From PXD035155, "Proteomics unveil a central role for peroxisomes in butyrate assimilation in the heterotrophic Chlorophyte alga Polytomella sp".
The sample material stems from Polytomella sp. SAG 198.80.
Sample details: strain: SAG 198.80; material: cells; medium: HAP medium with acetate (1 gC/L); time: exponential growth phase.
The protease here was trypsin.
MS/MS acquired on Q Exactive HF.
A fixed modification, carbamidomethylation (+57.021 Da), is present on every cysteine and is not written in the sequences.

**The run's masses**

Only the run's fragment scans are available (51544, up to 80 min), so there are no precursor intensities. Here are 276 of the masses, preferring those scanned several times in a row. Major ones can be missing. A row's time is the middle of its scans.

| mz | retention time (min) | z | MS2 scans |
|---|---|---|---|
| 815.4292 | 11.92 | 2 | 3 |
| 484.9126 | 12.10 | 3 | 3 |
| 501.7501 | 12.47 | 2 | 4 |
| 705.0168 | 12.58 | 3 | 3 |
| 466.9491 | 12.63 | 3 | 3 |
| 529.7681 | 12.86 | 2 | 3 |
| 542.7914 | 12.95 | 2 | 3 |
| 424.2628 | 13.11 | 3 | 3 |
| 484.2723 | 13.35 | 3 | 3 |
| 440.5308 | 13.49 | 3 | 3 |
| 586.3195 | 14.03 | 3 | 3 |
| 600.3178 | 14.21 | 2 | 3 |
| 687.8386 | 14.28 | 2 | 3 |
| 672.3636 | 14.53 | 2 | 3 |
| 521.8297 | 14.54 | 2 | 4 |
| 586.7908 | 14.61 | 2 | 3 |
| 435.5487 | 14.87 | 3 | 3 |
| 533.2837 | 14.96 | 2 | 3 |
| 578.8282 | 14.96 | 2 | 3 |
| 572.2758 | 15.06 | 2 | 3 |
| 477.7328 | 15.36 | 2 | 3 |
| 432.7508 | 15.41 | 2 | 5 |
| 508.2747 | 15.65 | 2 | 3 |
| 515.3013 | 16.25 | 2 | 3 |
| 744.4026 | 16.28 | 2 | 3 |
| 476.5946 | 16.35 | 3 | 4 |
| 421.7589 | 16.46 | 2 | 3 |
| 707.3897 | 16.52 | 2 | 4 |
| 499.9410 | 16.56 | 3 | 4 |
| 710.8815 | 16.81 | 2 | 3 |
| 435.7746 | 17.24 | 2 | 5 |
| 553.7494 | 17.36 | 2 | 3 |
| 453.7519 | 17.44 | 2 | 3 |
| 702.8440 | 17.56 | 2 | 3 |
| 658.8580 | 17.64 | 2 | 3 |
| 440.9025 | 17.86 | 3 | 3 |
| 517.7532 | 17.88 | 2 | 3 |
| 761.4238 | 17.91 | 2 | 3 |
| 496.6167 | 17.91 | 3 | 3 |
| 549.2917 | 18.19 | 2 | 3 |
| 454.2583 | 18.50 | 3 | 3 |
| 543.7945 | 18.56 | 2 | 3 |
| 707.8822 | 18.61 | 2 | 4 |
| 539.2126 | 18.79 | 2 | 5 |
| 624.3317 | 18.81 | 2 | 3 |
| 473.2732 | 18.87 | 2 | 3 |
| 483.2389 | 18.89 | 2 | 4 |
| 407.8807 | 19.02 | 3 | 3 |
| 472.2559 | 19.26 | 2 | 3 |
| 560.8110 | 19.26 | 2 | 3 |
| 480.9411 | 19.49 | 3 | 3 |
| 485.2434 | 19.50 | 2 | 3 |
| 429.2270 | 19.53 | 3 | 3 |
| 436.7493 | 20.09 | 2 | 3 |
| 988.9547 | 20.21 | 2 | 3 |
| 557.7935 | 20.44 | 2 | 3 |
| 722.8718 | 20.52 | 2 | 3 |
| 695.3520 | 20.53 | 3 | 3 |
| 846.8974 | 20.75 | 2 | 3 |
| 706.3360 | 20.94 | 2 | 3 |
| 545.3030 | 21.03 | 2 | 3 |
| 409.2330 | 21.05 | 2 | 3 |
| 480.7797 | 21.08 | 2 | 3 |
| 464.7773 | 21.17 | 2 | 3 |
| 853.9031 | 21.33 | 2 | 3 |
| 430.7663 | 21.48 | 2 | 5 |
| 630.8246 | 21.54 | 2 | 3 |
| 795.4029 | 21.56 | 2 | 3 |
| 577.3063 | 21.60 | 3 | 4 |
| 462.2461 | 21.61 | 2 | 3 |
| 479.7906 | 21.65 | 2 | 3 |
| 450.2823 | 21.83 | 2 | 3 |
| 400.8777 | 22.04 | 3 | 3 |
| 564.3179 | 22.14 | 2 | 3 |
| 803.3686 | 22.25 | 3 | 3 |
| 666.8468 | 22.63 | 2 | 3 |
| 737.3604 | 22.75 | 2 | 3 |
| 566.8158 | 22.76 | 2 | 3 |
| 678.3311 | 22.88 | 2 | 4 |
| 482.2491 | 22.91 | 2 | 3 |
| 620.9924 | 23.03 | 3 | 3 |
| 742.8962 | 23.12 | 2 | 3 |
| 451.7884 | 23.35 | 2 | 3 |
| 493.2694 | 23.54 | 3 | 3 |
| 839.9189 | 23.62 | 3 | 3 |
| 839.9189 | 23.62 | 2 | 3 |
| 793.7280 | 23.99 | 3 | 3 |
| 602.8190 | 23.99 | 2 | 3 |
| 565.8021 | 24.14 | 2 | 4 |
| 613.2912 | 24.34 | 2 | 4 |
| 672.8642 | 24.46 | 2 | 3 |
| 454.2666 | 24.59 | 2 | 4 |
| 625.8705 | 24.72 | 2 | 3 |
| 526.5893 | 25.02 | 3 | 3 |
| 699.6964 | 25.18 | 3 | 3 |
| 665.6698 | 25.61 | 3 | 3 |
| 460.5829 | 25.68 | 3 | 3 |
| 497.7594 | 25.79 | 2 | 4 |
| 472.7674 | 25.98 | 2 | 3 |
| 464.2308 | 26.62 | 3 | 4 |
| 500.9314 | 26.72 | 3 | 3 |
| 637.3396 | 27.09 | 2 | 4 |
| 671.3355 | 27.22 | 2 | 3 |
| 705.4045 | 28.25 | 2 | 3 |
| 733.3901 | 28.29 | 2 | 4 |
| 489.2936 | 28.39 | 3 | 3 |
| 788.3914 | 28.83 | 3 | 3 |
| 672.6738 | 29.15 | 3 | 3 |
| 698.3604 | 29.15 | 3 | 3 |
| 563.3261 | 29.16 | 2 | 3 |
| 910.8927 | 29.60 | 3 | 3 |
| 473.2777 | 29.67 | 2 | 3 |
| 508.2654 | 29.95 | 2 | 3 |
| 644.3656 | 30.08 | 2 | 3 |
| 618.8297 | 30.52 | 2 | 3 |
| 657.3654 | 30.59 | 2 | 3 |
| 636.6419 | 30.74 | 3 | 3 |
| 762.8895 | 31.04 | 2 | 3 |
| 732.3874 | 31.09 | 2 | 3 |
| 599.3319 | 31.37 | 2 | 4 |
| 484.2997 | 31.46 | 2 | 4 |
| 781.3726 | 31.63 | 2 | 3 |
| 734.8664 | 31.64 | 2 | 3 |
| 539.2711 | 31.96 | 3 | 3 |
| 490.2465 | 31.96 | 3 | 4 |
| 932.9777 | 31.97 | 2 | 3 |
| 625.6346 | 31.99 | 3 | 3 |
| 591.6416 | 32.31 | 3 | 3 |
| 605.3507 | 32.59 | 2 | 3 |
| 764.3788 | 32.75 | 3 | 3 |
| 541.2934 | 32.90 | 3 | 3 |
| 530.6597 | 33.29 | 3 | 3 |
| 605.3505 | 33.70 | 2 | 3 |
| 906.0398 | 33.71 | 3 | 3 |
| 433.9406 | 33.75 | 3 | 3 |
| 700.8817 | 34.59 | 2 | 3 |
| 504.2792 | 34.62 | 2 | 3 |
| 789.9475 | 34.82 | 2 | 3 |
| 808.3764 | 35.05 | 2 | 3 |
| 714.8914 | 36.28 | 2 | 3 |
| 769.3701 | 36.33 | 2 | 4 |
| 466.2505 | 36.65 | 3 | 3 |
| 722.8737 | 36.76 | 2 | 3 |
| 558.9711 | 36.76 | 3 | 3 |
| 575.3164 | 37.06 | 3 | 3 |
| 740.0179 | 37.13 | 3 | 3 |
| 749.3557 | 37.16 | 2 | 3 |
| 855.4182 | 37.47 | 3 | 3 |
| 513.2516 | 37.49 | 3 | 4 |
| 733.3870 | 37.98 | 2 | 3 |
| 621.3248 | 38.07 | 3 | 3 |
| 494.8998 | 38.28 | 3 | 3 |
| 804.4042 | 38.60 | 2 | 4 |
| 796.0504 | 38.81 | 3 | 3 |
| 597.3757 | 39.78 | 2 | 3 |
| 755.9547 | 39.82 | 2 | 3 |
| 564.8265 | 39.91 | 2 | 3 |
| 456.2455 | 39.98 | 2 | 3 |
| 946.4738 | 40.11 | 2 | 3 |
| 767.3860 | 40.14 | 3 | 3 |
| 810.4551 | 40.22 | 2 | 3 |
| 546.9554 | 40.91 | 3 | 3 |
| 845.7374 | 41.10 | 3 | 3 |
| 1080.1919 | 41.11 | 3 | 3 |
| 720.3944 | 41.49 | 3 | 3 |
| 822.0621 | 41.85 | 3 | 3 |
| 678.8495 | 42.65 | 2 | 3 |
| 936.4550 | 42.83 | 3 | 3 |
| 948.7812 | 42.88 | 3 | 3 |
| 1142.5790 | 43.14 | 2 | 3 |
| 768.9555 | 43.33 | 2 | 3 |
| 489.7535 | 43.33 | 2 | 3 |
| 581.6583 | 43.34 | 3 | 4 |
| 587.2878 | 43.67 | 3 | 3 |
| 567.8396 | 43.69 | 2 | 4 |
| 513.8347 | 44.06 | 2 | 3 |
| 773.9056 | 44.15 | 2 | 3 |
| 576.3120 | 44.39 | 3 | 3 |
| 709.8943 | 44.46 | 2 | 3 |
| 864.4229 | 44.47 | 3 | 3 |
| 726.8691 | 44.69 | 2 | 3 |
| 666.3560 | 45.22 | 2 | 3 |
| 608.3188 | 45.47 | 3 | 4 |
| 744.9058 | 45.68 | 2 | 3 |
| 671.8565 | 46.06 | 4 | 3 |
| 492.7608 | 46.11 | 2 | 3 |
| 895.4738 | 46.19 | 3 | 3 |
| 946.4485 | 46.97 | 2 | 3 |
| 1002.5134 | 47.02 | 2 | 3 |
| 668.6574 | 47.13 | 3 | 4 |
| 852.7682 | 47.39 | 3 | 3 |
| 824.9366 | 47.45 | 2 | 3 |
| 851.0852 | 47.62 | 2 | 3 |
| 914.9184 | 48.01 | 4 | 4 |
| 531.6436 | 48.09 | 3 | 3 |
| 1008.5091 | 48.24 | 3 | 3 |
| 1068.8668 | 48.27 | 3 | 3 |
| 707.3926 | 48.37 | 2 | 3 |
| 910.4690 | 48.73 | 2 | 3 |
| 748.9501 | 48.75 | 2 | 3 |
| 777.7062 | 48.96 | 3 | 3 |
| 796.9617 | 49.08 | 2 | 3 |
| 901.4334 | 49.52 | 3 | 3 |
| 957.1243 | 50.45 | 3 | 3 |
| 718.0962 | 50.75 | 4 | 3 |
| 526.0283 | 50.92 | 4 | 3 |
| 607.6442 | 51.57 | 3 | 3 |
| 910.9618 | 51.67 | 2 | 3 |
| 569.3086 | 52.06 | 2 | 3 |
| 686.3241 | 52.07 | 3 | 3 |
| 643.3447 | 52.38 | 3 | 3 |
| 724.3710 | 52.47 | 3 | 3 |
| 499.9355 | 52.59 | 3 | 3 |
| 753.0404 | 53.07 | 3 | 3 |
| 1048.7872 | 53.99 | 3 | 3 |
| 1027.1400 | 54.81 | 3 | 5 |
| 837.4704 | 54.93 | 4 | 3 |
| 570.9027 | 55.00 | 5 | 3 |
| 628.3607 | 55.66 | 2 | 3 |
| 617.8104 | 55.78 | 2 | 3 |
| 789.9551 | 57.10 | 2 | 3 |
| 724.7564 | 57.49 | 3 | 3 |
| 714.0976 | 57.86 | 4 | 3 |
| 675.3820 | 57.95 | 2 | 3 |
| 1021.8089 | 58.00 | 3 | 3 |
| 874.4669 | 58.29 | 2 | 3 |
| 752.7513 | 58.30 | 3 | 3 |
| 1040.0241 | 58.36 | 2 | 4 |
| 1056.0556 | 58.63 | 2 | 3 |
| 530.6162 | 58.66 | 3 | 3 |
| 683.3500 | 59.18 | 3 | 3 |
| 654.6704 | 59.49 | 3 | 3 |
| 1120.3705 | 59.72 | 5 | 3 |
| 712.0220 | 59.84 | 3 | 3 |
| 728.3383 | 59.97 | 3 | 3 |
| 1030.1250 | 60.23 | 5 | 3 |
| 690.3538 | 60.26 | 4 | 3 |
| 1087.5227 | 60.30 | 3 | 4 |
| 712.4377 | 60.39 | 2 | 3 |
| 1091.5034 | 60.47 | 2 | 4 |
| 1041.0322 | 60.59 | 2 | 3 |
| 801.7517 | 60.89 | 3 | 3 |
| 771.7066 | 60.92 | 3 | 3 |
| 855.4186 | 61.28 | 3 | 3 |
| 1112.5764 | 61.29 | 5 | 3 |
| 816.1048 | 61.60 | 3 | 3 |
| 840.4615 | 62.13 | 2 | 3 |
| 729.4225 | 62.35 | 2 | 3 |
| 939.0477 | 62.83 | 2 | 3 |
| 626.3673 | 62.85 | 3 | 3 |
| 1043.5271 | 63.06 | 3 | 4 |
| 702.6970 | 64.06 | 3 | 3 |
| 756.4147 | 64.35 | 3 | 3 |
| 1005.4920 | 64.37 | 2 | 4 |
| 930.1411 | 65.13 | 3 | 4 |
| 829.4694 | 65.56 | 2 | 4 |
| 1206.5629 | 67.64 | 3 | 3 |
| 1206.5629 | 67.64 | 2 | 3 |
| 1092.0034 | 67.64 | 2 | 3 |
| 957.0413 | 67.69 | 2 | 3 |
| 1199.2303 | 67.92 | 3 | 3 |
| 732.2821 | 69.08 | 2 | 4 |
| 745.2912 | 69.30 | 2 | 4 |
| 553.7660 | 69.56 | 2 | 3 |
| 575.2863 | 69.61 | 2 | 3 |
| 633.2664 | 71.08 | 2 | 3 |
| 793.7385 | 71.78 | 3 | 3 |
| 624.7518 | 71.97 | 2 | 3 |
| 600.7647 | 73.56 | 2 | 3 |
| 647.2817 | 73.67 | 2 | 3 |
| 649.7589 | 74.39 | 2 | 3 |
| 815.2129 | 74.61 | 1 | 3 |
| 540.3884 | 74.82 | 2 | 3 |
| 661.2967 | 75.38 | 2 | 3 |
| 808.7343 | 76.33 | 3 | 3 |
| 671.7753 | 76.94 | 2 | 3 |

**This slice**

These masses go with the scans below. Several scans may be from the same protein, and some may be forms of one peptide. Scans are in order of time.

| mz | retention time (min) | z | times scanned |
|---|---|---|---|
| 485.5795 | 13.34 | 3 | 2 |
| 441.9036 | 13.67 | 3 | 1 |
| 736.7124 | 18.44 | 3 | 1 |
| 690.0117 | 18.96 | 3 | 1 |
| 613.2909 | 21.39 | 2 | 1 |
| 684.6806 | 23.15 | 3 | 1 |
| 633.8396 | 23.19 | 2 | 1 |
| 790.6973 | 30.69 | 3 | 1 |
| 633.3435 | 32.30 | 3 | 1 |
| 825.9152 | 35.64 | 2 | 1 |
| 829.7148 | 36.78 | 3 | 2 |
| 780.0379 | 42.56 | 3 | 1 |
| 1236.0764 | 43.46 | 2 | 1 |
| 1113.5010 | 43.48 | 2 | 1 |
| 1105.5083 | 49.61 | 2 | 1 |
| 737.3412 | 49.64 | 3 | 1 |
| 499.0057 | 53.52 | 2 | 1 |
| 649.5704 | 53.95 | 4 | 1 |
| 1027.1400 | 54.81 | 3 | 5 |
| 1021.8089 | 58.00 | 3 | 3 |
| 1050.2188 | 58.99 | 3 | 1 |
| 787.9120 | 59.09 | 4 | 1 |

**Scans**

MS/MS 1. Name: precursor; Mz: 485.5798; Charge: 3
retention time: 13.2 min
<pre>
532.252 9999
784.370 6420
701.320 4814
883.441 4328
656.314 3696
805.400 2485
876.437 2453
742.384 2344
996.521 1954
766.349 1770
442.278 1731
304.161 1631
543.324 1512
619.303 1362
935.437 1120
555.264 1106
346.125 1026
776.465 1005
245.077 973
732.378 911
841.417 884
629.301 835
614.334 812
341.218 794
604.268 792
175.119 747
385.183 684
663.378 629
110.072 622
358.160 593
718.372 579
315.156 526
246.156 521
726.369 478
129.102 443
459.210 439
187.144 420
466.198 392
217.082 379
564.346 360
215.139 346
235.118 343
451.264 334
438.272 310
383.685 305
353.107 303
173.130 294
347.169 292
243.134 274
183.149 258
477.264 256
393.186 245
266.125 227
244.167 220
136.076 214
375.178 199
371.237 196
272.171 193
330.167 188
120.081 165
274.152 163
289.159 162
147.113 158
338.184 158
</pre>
Sequences that fit:
#1 LTDELVQTAHGDR, probability 99%
Protein: Cilia- and flagella-associated protein 52 (PPAR00522_LOCUS21087, A0A7S0VJE7, Polytomella parva)
Assignments:
y7	784.370
y8	883.441
y6	656.314
y9	996.521
y5	555.264
internal TDE	346.125
internal LVQ	341.218
y1	175.119
imm H	110.072
internal DEL	358.160
b4	459.210
a2	187.144
b2	215.139
y7-18^2	383.685
y3	347.169
internal AHG	266.125
b3	330.167

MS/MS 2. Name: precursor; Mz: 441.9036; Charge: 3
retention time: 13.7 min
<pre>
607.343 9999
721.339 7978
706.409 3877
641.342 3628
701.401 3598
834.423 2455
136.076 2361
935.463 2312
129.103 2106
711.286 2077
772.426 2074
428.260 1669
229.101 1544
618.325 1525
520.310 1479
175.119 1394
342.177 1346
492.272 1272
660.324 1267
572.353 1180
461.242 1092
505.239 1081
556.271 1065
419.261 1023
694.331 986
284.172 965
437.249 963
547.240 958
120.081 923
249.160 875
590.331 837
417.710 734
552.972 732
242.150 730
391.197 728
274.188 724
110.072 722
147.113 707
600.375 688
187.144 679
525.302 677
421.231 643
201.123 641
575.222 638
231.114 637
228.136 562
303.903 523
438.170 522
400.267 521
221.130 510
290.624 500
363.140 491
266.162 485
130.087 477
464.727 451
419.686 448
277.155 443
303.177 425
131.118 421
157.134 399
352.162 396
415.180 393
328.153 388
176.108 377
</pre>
Sequences that fit:
#1 LQFTINDAHHK, probability 99%
Protein: Cilia- and flagella-associated protein 52 (PPAR00522_LOCUS21087, A0A7S0VJE7, Polytomella parva)
Assignments:
y6	721.339
y7	834.423
y8	935.463
y1-18	129.103
y4	492.272
y2	284.172
imm F	120.081
b2	242.150
imm H	110.072
y1	147.113
y3	421.231
y2-18	266.162
y1-17	130.087

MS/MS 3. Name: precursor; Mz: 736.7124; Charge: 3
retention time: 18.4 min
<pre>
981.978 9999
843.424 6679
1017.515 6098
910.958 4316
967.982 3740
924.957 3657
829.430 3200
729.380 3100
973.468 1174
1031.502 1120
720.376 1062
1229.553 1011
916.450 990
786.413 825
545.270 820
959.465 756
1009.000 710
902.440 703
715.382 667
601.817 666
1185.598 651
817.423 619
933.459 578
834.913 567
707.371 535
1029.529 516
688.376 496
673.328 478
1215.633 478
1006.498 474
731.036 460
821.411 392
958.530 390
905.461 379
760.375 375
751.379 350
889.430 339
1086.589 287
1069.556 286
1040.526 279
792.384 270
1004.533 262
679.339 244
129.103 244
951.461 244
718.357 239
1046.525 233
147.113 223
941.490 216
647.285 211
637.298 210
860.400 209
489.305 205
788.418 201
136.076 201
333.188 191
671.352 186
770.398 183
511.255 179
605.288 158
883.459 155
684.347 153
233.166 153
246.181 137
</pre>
Sequences that fit:
#1 RGVVFEETQRPGTPMYNVK, probability 99%
Protein: Elongation factor Tu, chloroplastic (PPAR00522_LOCUS3207, A0A6U0UDS7, Polytomella parva)
Assignments:
b17^2	981.978
b15^2	843.424
y18-18^2	1017.515
b16^2	924.957
b13^2	729.380
b17-17^2	973.468
b18^2	1031.502
b13-18^2	720.376
b16-17^2	916.450
b10^2	601.817
b10-17	1185.598
b7	817.423
b15-17^2	834.913
b6	688.376
y9	1006.498
prec-17^3	731.036
y6	751.379
y1-18	129.103
b9	1046.525
y1	147.113
internal PGTPMY	647.285
y5-17	637.298
imm Y	136.076
b6-17	671.352
y2	246.181

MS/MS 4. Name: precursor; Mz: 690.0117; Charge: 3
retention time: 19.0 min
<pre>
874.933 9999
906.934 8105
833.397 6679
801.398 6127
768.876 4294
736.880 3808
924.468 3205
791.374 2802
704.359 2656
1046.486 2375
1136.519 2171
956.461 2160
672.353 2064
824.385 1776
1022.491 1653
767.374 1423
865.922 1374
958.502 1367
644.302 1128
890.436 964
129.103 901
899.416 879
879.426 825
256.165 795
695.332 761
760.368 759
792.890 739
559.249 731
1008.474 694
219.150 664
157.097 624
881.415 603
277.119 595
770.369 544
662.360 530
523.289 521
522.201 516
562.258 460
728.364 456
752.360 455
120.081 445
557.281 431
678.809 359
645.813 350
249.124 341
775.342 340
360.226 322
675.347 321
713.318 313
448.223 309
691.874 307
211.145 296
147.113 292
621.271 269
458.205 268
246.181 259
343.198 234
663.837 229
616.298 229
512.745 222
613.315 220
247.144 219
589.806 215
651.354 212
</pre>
Sequences that fit:
#1 GVVFEETQRPGTPM[Oxidation]YNVK, probability 99%
Protein: Elongation factor Tu, chloroplastic (PPAR00522_LOCUS3207, A0A6U0UDS7, Polytomella parva)
Assignments:
y15-64^2	874.933
y15^2	906.934
y14^2	833.397
y14-64^2	801.398
y13^2	768.876
y13-64^2	736.880
y16-64^2	924.468
y12^2	704.359
y16^2	956.461
y12-64^2	672.353
y14-18^2	824.385
y9	1022.491
y6	767.374
y9-64	958.502
b8	890.436
a2	129.103
b3	256.165
y13-17^2	760.368
internal VF-28	219.150
b2	157.097
internal FE	277.119
y4	523.289
internal PM[Oxidation]YN	522.201
imm F	120.081
internal FE-28	249.124
y3	360.226
y1	147.113
internal PM[Oxidation]YNV	621.271
y2	246.181
y3-17	343.198
internal VF	247.144
y10^2	589.806

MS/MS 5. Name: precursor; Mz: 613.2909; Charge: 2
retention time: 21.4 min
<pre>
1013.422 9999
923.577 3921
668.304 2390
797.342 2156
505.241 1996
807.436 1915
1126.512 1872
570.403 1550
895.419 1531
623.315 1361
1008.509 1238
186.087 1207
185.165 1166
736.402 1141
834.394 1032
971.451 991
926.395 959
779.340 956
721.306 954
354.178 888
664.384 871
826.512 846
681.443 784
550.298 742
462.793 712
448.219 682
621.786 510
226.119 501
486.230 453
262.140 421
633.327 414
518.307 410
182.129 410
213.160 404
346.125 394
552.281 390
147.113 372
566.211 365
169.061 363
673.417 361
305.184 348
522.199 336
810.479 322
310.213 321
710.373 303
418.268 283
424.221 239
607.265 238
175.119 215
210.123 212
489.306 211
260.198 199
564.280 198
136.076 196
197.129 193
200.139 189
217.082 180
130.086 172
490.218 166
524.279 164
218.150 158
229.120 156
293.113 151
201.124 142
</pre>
Sequences that fit:
#1 VLSEEYGWDK, probability 99%
Protein: Elongation factor Tu, chloroplastic (PPAR00522_LOCUS3207, A0A6U0UDS7, Polytomella parva)
Assignments:
y8	1013.422
y5	668.304
y6	797.342
y4	505.241
y9	1126.512
a2	185.165
y7	926.395
y6-18	779.340
y3	448.219
y2	262.140
b2	213.160
internal SEE	346.125
y1	147.113
internal YGWD	522.199
imm Y	136.076
internal SE	217.082
y1-17	130.086
internal EY	293.113
internal LS	201.124

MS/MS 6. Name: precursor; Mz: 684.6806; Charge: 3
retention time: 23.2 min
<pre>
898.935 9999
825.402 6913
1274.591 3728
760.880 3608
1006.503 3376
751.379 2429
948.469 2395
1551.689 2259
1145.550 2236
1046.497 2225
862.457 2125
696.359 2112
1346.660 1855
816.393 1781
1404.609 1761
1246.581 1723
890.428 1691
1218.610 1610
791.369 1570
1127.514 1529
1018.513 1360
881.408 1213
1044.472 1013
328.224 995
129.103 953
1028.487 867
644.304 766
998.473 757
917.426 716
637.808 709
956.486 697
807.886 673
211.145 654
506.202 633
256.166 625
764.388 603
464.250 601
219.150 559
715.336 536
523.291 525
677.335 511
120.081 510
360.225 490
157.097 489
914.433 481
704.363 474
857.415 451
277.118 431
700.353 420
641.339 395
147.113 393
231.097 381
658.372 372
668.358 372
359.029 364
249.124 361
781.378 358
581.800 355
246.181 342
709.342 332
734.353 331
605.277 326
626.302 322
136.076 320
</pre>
Compared with scan 4, this peptide measures about 15.99 Da lighter. Recurring here: scan 4's b2, b3, b8, y1, y2, y3 and y4. Moved by the same mass, divided by the ion's charge: that scan's y6 to 751.379, y9 to 1006.503, y10^2 to 581.800, y12^2 to 696.359, y13^2 to 760.880.
Sequences that fit:
#1 GVVFEETQRPGTPMYNVK, probability 99%
Protein: Elongation factor Tu, chloroplastic (PPAR00522_LOCUS3207, A0A6U0UDS7, Polytomella parva)
Assignments:
y15^2	898.935
y14^2	825.402
y13^2	760.880
y9	1006.503
y6	751.379
y16^2	948.469
y12^2	696.359
y14-18^2	816.393
b8	890.428
a2	129.103
b3	256.166
y4	523.291
imm F	120.081
y3	360.225
b2	157.097
internal FE	277.118
y1	147.113
internal ET	231.097
internal FE-28	249.124
y10^2	581.800
y2	246.181
y6-17	734.353
internal PMYNV	605.277
imm Y	136.076

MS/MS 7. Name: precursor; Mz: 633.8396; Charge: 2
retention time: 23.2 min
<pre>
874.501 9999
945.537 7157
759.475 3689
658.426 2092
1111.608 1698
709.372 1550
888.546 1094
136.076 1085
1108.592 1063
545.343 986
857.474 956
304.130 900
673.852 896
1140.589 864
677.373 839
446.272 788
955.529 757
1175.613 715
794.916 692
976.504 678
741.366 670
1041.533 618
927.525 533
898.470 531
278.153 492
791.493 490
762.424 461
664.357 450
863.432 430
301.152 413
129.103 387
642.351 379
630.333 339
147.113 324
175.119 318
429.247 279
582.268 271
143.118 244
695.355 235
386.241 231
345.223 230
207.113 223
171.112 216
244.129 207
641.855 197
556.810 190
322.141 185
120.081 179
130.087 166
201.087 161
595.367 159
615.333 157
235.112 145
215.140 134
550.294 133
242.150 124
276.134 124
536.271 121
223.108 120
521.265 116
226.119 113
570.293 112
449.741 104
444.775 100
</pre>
Sequences that fit:
#1 GTYAN[Deamidated]TLVTGIR, probability 99%
Protein: Elongation factor Tu, chloroplastic (PPAR00522_LOCUS3207, A0A6U0UDS7, Polytomella parva)
Assignments:
y8	874.501
y9	945.537
y7	759.475
y6	658.426
imm Y	136.076
y10	1108.592
y5	545.343
y8-17	857.474
b3-18	304.130
y4	446.272
y9-18	927.525
y1	175.119
y4-17	429.247
internal GI-28	143.118
y3	345.223
internal GI	171.112
b3	322.141
internal TL	215.140

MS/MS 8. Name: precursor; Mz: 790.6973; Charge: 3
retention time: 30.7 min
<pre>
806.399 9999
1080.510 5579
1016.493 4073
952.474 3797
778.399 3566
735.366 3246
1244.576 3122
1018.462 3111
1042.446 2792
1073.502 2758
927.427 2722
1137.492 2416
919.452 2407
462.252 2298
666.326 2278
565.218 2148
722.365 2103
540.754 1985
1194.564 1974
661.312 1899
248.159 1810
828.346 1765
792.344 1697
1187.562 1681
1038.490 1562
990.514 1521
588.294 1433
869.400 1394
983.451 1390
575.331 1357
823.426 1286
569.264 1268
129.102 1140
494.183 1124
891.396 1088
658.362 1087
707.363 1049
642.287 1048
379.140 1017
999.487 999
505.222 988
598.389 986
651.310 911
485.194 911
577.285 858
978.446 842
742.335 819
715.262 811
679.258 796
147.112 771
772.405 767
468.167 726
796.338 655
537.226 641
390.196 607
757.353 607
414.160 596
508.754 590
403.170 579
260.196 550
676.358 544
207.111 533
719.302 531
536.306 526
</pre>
Sequences that fit:
#1 KIWCFAPDTNGPNM[Oxidation]M[Oxidation]IDVTK, probability 99%
Protein: Elongation factor Tu, chloroplastic (PPAR00522_LOCUS3207, A0A6U0UDS7, Polytomella parva)
Assignments:
b6	806.399
y9	1080.510
a6	778.399
b5	735.366
b8	1018.462
y8-64	919.452
y4	462.252
internal WCFA	565.218
y6	722.365
y9^2	540.754
y2	248.159
y11-64	1187.562
b4	588.294
y7	869.400
y8	983.451
y5	575.331
y10^2	569.264
y1-18	129.102
internal WCF	494.183
a5	707.363
internal CFA	379.140
internal PDTNG	485.194
b13-18^2	742.335
y1	147.112
y9-64^2	508.754

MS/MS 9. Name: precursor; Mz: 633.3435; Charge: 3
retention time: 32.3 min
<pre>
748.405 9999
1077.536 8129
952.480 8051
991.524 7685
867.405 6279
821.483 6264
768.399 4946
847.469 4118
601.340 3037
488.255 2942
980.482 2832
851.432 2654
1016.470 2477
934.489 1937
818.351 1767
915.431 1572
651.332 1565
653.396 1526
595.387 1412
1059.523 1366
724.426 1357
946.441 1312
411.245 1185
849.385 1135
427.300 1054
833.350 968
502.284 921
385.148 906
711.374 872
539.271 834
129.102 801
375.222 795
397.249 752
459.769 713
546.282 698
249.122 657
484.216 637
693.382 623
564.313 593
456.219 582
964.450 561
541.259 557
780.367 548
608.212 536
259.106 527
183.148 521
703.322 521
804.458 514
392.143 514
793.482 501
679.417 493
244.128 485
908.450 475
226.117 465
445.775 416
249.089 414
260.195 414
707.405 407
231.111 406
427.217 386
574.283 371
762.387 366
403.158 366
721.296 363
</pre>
Sequences that fit:
#1 KGLKPEPAPLSEFEDKL, probability 99%
Protein: Elongation factor Tu, chloroplastic (PPAR00522_LOCUS3207, A0A6U0UDS7, Polytomella parva)
Assignments:
y9	1077.536
y7	867.405
b8	821.483
y8	980.482
y5	651.332
b6	653.396
y9-18	1059.523
b8^2	411.245
y7-18	849.385
b4	427.300
y9^2	539.271
y3	375.222
b9^2	459.769
y6	780.367
internal PLSEFE	703.322
b8-17	804.458
internal FED	392.143
a8	793.482
y2	260.195
internal PLSE	427.217
internal PLSEF	574.283

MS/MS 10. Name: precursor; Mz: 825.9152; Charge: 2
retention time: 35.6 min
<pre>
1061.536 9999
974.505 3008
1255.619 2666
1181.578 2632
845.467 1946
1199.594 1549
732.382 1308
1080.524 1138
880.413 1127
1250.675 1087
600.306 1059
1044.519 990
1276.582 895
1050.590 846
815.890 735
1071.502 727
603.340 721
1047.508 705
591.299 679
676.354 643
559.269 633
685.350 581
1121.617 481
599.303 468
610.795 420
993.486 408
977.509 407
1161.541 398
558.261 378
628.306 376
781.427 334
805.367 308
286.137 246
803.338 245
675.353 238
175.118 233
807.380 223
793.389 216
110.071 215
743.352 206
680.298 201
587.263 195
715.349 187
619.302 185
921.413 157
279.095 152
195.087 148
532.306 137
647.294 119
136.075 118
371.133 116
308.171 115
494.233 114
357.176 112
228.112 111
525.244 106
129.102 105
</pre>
Sequences that fit:
#1 VEGAITSISLGEMTSR, probability 99%
Protein: Cilia- and flagella-associated protein 52 (PPAR00522_LOCUS21087, A0A7S0VJE7, Polytomella parva)
Assignments:
y11	1181.578
y10	1080.524
y8	880.413
y11^2	591.299
y9	993.486
b3	286.137
y1	175.118
y7	793.389
y6	680.298
y4	494.233
b4	357.176

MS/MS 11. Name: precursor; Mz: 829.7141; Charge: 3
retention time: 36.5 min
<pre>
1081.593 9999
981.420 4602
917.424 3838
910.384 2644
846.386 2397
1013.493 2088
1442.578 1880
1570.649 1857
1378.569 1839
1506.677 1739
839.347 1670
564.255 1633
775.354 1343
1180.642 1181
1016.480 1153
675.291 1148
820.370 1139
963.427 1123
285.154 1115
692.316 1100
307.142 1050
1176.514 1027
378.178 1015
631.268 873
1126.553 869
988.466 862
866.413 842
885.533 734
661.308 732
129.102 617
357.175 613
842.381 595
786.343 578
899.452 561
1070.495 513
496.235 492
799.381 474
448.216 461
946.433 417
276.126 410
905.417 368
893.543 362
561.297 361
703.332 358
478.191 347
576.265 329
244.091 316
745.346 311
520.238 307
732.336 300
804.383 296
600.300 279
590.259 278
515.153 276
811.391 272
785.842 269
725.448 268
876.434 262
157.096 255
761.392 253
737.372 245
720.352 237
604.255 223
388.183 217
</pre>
Sequences that fit:
#1 GVQYLNEIKDSCVAAM[Oxidation]QWACK, probability 99%
Protein: Elongation factor Tu, chloroplastic (PPAR00522_LOCUS3207, A0A6U0UDS7, Polytomella parva)
Assignments:
y8	981.420
y8-64	917.424
y7	910.384
y7-64	846.386
y12	1442.578
y13-64	1506.677
y6	839.347
y4	564.255
y6-64	775.354
y5-17	675.291
b3	285.154
y5	692.316
y2	307.142
y10-64	1176.514
y3	378.178
a2	129.102
internal LNE	357.175
y14^2	842.381
b8-18	899.452
b4	448.216
b5	561.297
b13-17^2	745.346
internal YLNE	520.238
b7	804.383
y13^2	785.842
b2	157.096

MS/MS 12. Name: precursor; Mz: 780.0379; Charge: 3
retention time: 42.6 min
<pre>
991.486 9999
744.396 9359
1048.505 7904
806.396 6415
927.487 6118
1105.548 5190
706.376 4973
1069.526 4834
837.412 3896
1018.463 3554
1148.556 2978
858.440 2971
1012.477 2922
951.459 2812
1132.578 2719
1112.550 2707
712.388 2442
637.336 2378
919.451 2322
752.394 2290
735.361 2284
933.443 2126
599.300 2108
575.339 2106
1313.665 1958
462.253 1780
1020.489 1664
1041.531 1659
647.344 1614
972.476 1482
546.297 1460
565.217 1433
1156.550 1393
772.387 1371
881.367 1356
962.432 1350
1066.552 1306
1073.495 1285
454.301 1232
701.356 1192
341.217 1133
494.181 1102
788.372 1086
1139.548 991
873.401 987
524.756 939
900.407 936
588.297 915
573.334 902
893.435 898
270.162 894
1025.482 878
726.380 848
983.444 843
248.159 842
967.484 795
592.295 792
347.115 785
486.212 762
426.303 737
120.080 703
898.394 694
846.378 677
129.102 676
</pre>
Relative to scan 8, the neutral mass is about 31.98 Da lighter. The peaks in common include scan 8's b4, b5, b6, b8, y2, y4 and y5. Shifted by that mass, divided by the ion's charge: scan 8's y7 to 837.412, y8 to 951.459, y9^2 to 524.756.
Sequences that fit:
#1 KIWCFAPDTNGPNMMIDVTK, probability 99%
Protein: Elongation factor Tu, chloroplastic (PPAR00522_LOCUS3207, A0A6U0UDS7, Polytomella parva)
Assignments:
y9	1048.505
b6	806.396
y10	1105.548
y6	706.376
y7	837.412
b8	1018.463
y8	951.459
b5	735.361
y8-18	933.443
y5	575.339
y4	462.253
internal WCFA	565.217
internal WCF	494.181
b6-18	788.372
y9^2	524.756
b4	588.297
y2	248.159
imm F	120.080
y1-18	129.102

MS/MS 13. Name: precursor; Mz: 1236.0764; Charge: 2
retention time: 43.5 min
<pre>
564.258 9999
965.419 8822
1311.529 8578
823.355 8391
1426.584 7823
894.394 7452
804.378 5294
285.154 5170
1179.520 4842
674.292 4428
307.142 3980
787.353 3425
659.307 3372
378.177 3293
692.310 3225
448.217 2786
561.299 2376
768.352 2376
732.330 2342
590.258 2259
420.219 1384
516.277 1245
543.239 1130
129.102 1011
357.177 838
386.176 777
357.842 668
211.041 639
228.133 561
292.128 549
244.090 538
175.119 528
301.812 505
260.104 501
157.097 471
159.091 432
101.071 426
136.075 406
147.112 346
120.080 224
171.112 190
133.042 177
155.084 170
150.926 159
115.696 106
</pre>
Relative to scan 11, the neutral mass is about 15.98 Da lighter. Shared peaks include that scan's b3, b4, b5, b7, y2, y3, y4 and y5. Shifted by that mass: that scan's y6 to 823.355, y7 to 894.394, y8 to 965.419, y12 to 1426.584.
Sequences that fit:
#1 GVQYLNEIKDSCVAAMQWACK, probability 99%
Protein: Elongation factor Tu, chloroplastic (PPAR00522_LOCUS3207, A0A6U0UDS7, Polytomella parva)
Assignments:
y4	564.258
y8	965.419
y6	823.355
y12	1426.584
y7	894.394
b7	804.378
b3	285.154
y2	307.142
b7-17	787.353
y3	378.177
y5	692.310
b4	448.217
b5	561.299
a4	420.219
a2	129.102
internal LNE	357.177
internal VQ	228.133
internal QY	292.128
internal NE	244.090
internal CV	260.104
b2	157.097
imm W	159.091
imm Q	101.071
imm Y	136.075
y1	147.112
internal VA	171.112
imm C(cam)	133.042

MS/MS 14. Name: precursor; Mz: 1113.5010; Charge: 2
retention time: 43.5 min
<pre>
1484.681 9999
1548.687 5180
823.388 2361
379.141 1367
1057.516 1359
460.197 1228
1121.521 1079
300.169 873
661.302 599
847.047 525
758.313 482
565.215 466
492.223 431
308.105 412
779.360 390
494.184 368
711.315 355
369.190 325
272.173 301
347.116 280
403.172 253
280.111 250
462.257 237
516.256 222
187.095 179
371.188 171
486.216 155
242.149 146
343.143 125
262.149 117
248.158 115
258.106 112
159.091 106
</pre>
Sequences that fit:
#1 IWCFAPDTNGPNM[Oxidation]MIDVTK, probability 45%
#2 IWCFAPDTNGPNMM[Oxidation]IDVTK, probability 45%
These differ only in where the modification sits.
Protein: Elongation factor Tu, chloroplastic (PPAR00522_LOCUS3207, A0A6U0UDS7, Polytomella parva)
Assignments, assuming the first:
y14	1548.687
internal CFA	379.141
b3	460.197
y10	1121.521
b2	300.169
internal WCFA	565.215
internal WCF	494.184
a2	272.173
y4	462.257
y2	248.158
imm W	159.091

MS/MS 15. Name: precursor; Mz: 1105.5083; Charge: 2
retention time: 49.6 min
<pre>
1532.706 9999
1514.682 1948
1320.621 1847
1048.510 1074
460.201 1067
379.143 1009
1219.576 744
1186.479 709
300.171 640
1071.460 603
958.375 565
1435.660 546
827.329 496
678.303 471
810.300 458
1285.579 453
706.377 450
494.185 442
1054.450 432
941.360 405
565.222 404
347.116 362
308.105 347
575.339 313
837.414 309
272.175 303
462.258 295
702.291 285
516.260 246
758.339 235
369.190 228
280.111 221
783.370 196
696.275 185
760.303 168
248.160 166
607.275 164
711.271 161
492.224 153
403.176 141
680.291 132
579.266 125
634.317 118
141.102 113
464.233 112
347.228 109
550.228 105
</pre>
Against scan 12, the neutral mass is about 128.09 Da lighter. Shared peaks include that scan's y2, y4, y5, y6, y7 and y9. Moved by the same mass: scan 12's b4 to 460.201 (b3 here), b5 to 607.275 (b4 here), b6 to 678.303 (b5 here).
Sequences that fit:
#1 IWCFAPDTNGPNMMIDVTK, probability 99%
Protein: Elongation factor Tu, chloroplastic (PPAR00522_LOCUS3207, A0A6U0UDS7, Polytomella parva)
Assignments:
y14	1532.706
y14-18	1514.682
y12	1320.621
y9	1048.510
b3	460.201
internal CFA	379.143
y11	1219.576
b2	300.171
y13	1435.660
b5	678.303
y6	706.377
internal WCF	494.185
internal WCFA	565.222
internal WC	347.116
internal CF	308.105
y5	575.339
y7	837.414
a2	272.175
y4	462.258
internal PNMMID	702.291
y14-17^2	758.339
internal CF-28	280.111
y2	248.160
b4	607.275
y3	347.228

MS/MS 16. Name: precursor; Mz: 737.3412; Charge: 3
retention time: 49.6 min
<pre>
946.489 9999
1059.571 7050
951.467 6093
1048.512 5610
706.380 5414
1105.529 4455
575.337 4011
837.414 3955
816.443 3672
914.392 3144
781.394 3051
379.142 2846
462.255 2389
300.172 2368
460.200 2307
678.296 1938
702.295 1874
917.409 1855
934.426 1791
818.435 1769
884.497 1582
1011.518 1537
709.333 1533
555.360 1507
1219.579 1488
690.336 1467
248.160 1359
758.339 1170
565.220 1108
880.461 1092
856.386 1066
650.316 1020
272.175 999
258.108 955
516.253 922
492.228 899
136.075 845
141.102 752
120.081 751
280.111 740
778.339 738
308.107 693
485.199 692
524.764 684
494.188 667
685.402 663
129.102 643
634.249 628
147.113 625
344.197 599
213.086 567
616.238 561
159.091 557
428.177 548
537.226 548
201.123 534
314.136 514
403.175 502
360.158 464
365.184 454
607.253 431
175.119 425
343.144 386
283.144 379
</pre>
Same neutral mass as scan 15, at another charge and at about the same time. Recurring here: scan 15's b5, y2, y4, y5, y6, y7, y9 and y11.
Sequences that fit:
#1 IWCFAPDTNGPNMMIDVTK, probability 99%
Protein: Elongation factor Tu, chloroplastic (PPAR00522_LOCUS3207, A0A6U0UDS7, Polytomella parva)
Assignments:
y8	951.467
y9	1048.512
y6	706.380
y10	1105.529
y5	575.337
y7	837.414
internal CFA	379.142
y4	462.255
b2	300.172
b3	460.200
b5	678.296
internal PNMMID	702.295
y8-17	934.426
y13-18^2	709.333
y11	1219.579
y2	248.160
y14-17^2	758.339
internal WCFA	565.220
a2	272.175
y9-17^2	516.253
imm F	120.081
internal CF-28	280.111
internal CF	308.107
internal PDTNG	485.199
y9^2	524.764
internal WCF	494.188
y1-18	129.102
y1	147.113
internal PD	213.086
imm W	159.091
internal PDTN	428.177
internal VT	201.123
internal PDT	314.136
internal MID	360.158
internal PNM	343.144

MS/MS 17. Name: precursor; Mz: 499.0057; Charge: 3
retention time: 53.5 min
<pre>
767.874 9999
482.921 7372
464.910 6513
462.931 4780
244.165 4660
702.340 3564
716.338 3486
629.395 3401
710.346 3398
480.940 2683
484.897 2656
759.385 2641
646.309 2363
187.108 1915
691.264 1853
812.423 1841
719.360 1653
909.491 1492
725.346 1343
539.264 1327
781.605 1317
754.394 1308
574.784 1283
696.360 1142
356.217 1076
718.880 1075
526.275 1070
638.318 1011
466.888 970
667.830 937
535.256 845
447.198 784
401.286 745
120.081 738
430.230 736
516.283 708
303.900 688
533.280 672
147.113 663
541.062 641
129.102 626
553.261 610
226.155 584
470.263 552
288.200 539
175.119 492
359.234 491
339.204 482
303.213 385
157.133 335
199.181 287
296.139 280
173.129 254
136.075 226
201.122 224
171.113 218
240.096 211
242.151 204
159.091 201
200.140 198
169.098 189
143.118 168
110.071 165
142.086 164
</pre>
Sequences that fit: no confident match

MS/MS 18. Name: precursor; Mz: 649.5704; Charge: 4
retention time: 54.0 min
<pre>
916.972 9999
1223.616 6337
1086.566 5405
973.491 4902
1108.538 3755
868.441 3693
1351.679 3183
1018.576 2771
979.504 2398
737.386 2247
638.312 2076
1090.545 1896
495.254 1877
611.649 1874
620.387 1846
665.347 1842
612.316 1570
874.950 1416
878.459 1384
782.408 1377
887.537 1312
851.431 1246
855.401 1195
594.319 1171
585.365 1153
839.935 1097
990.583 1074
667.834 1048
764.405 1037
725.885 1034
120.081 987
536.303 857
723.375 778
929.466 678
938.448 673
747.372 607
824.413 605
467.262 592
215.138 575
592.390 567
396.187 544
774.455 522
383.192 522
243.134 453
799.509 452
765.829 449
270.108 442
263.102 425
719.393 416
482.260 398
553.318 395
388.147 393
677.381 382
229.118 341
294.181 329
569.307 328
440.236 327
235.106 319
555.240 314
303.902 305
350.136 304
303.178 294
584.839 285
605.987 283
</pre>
Sequences that fit:
#1 GEGRYSLQGGNVGPHNPESISNIGR, probability 50%
#2 something unlisted, probability 50%
Protein: Uncharacterized protein (PPAR00522_LOCUS2040, A0A7S0YAD3, Polytomella parva), if the peptide is right
Assignments:
y18^2	916.972
y11	1223.616
y10	1086.566
y19^2	973.491
b13^2	638.312
y18^3	611.649
y11^2	612.316
y16^2	824.413

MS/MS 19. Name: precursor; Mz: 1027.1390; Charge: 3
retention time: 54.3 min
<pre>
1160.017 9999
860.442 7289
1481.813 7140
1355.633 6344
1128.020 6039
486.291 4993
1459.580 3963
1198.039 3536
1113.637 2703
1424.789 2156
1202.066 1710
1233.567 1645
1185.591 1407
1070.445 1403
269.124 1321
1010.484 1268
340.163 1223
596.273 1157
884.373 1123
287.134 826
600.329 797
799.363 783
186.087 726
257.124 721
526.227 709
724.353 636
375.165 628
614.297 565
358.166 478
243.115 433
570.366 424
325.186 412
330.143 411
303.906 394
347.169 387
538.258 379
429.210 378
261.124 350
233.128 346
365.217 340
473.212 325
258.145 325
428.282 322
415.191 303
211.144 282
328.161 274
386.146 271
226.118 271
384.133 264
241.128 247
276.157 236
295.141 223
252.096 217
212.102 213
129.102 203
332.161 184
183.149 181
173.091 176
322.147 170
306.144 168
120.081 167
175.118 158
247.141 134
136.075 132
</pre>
Sequences that fit:
#1 ANTAGQAFPQCVFDHWEM[Oxidation]LPYNPLEK, probability 90%
Protein: Elongation factor Tu, chloroplastic (PPAR00522_LOCUS3207, A0A6U0UDS7, Polytomella parva)
Assignments:
y18^2	1160.017
y7	860.442
y18-64^2	1128.020
y4	486.291
y19^2	1233.567
b3-18	269.124
b4-18	340.163
b7-18	596.273
b3	287.134
y5	600.329
b2	186.087
internal AGQ	257.124
b6-17	526.227
internal PYN	375.165
b7	614.297
b4	358.166
internal NPL	325.186
internal QAF	347.169
y2-18	258.145
b5	415.191
internal AGQA	328.161
internal PQC	386.146
y2	276.157
y1-18	129.102
imm F	120.081
imm Y	136.075

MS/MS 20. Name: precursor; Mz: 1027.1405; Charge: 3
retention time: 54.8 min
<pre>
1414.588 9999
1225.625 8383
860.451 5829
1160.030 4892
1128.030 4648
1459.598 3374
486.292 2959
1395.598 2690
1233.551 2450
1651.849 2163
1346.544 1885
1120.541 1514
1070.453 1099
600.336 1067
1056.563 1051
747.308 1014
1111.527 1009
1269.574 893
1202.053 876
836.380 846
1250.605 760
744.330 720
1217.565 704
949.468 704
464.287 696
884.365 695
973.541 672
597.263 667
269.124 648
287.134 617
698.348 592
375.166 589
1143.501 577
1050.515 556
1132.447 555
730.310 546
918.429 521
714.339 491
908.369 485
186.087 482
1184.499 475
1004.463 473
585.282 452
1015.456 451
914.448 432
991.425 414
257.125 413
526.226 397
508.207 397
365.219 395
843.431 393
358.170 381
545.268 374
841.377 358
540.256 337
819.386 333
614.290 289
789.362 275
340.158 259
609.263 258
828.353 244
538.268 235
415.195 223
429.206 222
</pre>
Same precursor as scan 19. The peaks in common include scan 19's b4, b5, b7, y4, y5, y7, y18^2 and y19^2.
Sequences that fit:
#1 ANTAGQAFPQCVFDHWEM[Oxidation]LPYNPLEK, probability 90%
Protein: Elongation factor Tu, chloroplastic (PPAR00522_LOCUS3207, A0A6U0UDS7, Polytomella parva)
Assignments:
y7	860.451
y18^2	1160.030
y18-64^2	1128.030
y4	486.292
y19^2	1233.551
y5	600.336
internal PQCVFD	747.308
b8-17	744.330
y8	973.541
b7-17	597.263
b3-18	269.124
b3	287.134
internal PYN	375.166
b2	186.087
internal AGQ	257.125
b6-17	526.226
y7-17	843.431
b4	358.170
b9-17	841.377
b7	614.290
b4-18	340.158
b5	415.195

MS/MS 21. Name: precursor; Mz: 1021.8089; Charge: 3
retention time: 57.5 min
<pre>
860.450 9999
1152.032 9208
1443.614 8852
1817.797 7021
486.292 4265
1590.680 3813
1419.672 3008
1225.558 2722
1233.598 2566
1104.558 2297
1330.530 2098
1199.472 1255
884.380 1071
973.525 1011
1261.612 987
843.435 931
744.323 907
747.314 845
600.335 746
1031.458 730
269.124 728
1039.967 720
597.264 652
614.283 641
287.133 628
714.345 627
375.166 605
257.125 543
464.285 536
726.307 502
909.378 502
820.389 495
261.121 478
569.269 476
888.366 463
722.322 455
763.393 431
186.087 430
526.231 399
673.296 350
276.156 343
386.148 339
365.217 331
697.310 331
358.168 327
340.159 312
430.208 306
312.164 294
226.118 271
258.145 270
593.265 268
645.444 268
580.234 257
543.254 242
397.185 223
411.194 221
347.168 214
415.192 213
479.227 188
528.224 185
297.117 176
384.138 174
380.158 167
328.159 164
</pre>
Against scan 19, this peptide measures about 15.99 Da lighter. Shared peaks include that scan's b3, b4, b5, b7, y2, y4, y5 and y7. Shifted by that mass, divided by the ion's charge: scan 19's y18^2 to 1152.032, y19^2 to 1225.558.
Sequences that fit:
#1 ANTAGQAFPQCVFDHWEMLPYNPLEK, probability 99%
Protein: Elongation factor Tu, chloroplastic (PPAR00522_LOCUS3207, A0A6U0UDS7, Polytomella parva)
Assignments:
y7	860.450
y18^2	1152.032
y4	486.292
y11	1419.672
y19^2	1225.558
y10	1233.598
y9	1104.558
y8	973.525
y7-17	843.435
b8-17	744.323
y5	600.335
b3-18	269.124
b7-17	597.264
b7	614.283
b3	287.133
internal PYNPLE	714.345
internal PYN	375.166
internal AGQ	257.125
internal PY	261.121
y6	763.393
b2	186.087
b6-17	526.231
y2	276.156
internal PQC	386.148
b4	358.168
b4-18	340.159
internal PQ	226.118
y2-18	258.145
b6	543.254
b5-18	397.185
internal QAF	347.168
b5	415.192
internal AGQA	328.159

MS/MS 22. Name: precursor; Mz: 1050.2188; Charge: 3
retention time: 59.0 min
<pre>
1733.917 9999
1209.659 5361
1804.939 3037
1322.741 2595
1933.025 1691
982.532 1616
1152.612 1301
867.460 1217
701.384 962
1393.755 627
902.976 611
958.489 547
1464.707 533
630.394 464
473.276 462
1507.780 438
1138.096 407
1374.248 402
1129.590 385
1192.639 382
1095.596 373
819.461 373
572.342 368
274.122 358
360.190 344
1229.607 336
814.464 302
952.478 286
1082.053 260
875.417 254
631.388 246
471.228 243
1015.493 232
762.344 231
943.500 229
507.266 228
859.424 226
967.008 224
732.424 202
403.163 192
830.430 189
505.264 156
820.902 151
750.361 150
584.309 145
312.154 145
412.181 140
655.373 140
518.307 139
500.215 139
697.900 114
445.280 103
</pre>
Sequences that fit:
#1 LCEPVYLVEIQAPENALGGIYSTLNTKR, probability 99%
Protein: Elongation factor Tu, chloroplastic (PPAR00522_LOCUS3207, A0A6U0UDS7, Polytomella parva)
Assignments:
y16	1733.917
y11	1209.659
y17	1804.939
y12	1322.741
y18	1933.025
y8	982.532
y16^2	867.460
internal PVYLVE	701.384
y13	1393.755
y17^2	902.976
y18-17^2	958.489
internal PVYL	473.276
y11-17	1192.639
y9	1095.596
y7	819.461
internal PVYLV	572.342
b2	274.122
internal PVY	360.190
b7	875.417
y5	631.388
b6	762.344
y18^2	967.008
y6	732.424
b3	403.163
internal YLVE	505.264
internal APEN	412.181
y4	518.307
b4	500.215

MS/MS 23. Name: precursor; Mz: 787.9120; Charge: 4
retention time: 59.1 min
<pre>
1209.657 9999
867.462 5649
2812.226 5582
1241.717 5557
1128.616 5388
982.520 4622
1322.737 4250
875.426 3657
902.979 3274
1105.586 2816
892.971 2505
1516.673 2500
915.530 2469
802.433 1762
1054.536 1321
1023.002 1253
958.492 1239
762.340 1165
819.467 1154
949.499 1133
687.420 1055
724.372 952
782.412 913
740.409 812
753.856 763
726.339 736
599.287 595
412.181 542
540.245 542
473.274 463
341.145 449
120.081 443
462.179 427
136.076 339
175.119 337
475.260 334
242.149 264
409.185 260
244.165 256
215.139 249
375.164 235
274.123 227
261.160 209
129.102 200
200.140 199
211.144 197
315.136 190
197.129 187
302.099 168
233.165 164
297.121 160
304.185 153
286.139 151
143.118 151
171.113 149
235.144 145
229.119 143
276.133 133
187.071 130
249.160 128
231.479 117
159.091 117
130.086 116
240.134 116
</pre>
Same neutral mass as scan 22, at another charge and at about the same time. The peaks in common include that scan's b6, b7, y7, y8, y11, y12, y16^2 and y17^2.
Sequences that fit:
#1 LCEPVYLVEIQAPENALGGIYSTLNTKR, probability 90%
Protein: Elongation factor Tu, chloroplastic (PPAR00522_LOCUS3207, A0A6U0UDS7, Polytomella parva)
Assignments:
y11	1209.657
y16^2	867.462
y21-18^2	1128.616
y8	982.520
y12	1322.737
b7	875.426
y17^2	902.979
y7-17	802.433
y18-17^2	958.492
b6	762.340
y7	819.467
b5	599.287
internal APEN	412.181
internal PVYL	473.274
internal PEN	341.145
imm Y	136.076
y1	175.119
internal IQ	242.149
internal TL	215.139
a3	375.164
b2	274.123
internal PV	197.129
internal LG-28	143.118
internal LG	171.113
internal VE	229.119

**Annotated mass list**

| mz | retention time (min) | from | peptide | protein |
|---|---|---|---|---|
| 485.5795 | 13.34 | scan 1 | LTDELVQTAHGDR | Cilia- and flagella-associated protein 52 (A0A7S0VJE7) |
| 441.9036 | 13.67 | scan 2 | LQFTINDAHHK | Cilia- and flagella-associated protein 52 (A0A7S0VJE7) |
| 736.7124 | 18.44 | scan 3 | RGVVFEETQRPGTPMYNVK | Elongation factor Tu, chloroplastic (A0A6U0UDS7) |
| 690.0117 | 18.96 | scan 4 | GVVFEETQRPGTPM[Oxidation]YNVK | Elongation factor Tu, chloroplastic (A0A6U0UDS7) |
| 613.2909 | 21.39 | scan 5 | VLSEEYGWDK | Elongation factor Tu, chloroplastic (A0A6U0UDS7) |
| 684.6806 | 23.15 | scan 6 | GVVFEETQRPGTPMYNVK | Elongation factor Tu, chloroplastic (A0A6U0UDS7) |
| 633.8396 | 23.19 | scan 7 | GTYAN[Deamidated]TLVTGIR | Elongation factor Tu, chloroplastic (A0A6U0UDS7) |
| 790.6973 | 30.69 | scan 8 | KIWCFAPDTNGPNM[Oxidation]M[Oxidation]IDVTK | Elongation factor Tu, chloroplastic (A0A6U0UDS7) |
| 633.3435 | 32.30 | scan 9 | KGLKPEPAPLSEFEDKL | Elongation factor Tu, chloroplastic (A0A6U0UDS7) |
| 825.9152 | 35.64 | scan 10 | VEGAITSISLGEMTSR | Cilia- and flagella-associated protein 52 (A0A7S0VJE7) |
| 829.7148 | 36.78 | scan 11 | GVQYLNEIKDSCVAAM[Oxidation]QWACK | Elongation factor Tu, chloroplastic (A0A6U0UDS7) |
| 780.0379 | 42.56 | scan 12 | KIWCFAPDTNGPNMMIDVTK | Elongation factor Tu, chloroplastic (A0A6U0UDS7) |
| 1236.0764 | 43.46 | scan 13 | GVQYLNEIKDSCVAAMQWACK | Elongation factor Tu, chloroplastic (A0A6U0UDS7) |
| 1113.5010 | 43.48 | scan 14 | IWCFAPDTNGPNM[Oxidation]MIDVTK (site uncertain) | Elongation factor Tu, chloroplastic (A0A6U0UDS7) |
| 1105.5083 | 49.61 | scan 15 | IWCFAPDTNGPNMMIDVTK | Elongation factor Tu, chloroplastic (A0A6U0UDS7) |
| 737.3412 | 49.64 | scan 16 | IWCFAPDTNGPNMMIDVTK | Elongation factor Tu, chloroplastic (A0A6U0UDS7) |
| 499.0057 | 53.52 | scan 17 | not assigned | - |
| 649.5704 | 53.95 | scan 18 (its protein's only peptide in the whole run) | GEGRYSLQGGNVGPHNPESISNIGR (uncertain) | Uncharacterized protein (A0A7S0YAD3), if the peptide is right (rests on one peptide) |
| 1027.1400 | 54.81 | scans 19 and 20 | ANTAGQAFPQCVFDHWEM[Oxidation]LPYNPLEK | Elongation factor Tu, chloroplastic (A0A6U0UDS7) |
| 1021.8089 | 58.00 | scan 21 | ANTAGQAFPQCVFDHWEMLPYNPLEK | Elongation factor Tu, chloroplastic (A0A6U0UDS7) |
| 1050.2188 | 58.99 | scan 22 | LCEPVYLVEIQAPENALGGIYSTLNTKR | Elongation factor Tu, chloroplastic (A0A6U0UDS7) |
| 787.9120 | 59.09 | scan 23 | LCEPVYLVEIQAPENALGGIYSTLNTKR | Elongation factor Tu, chloroplastic (A0A6U0UDS7) |

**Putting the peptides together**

- Scans 1, 2 and 10: 3 peptides of Cilia- and flagella-associated protein 52 (PPAR00522_LOCUS21087, A0A7S0VJE7, Polytomella parva). These scans cover residues 290-305, 330-342 and 416-426 of its 633 residues.
- Scans 3, 4, 5, 6, 7, 8, 9, 11, 12, 13, 14, 15, 16, 19, 20, 21, 22 and 23: 10 peptides of Elongation factor Tu, chloroplastic (PPAR00522_LOCUS3207, A0A6U0UDS7, Polytomella parva). These scans cover residues 621-630, 635-675, 727-772, 789-826 and 829-845 of its 845 residues.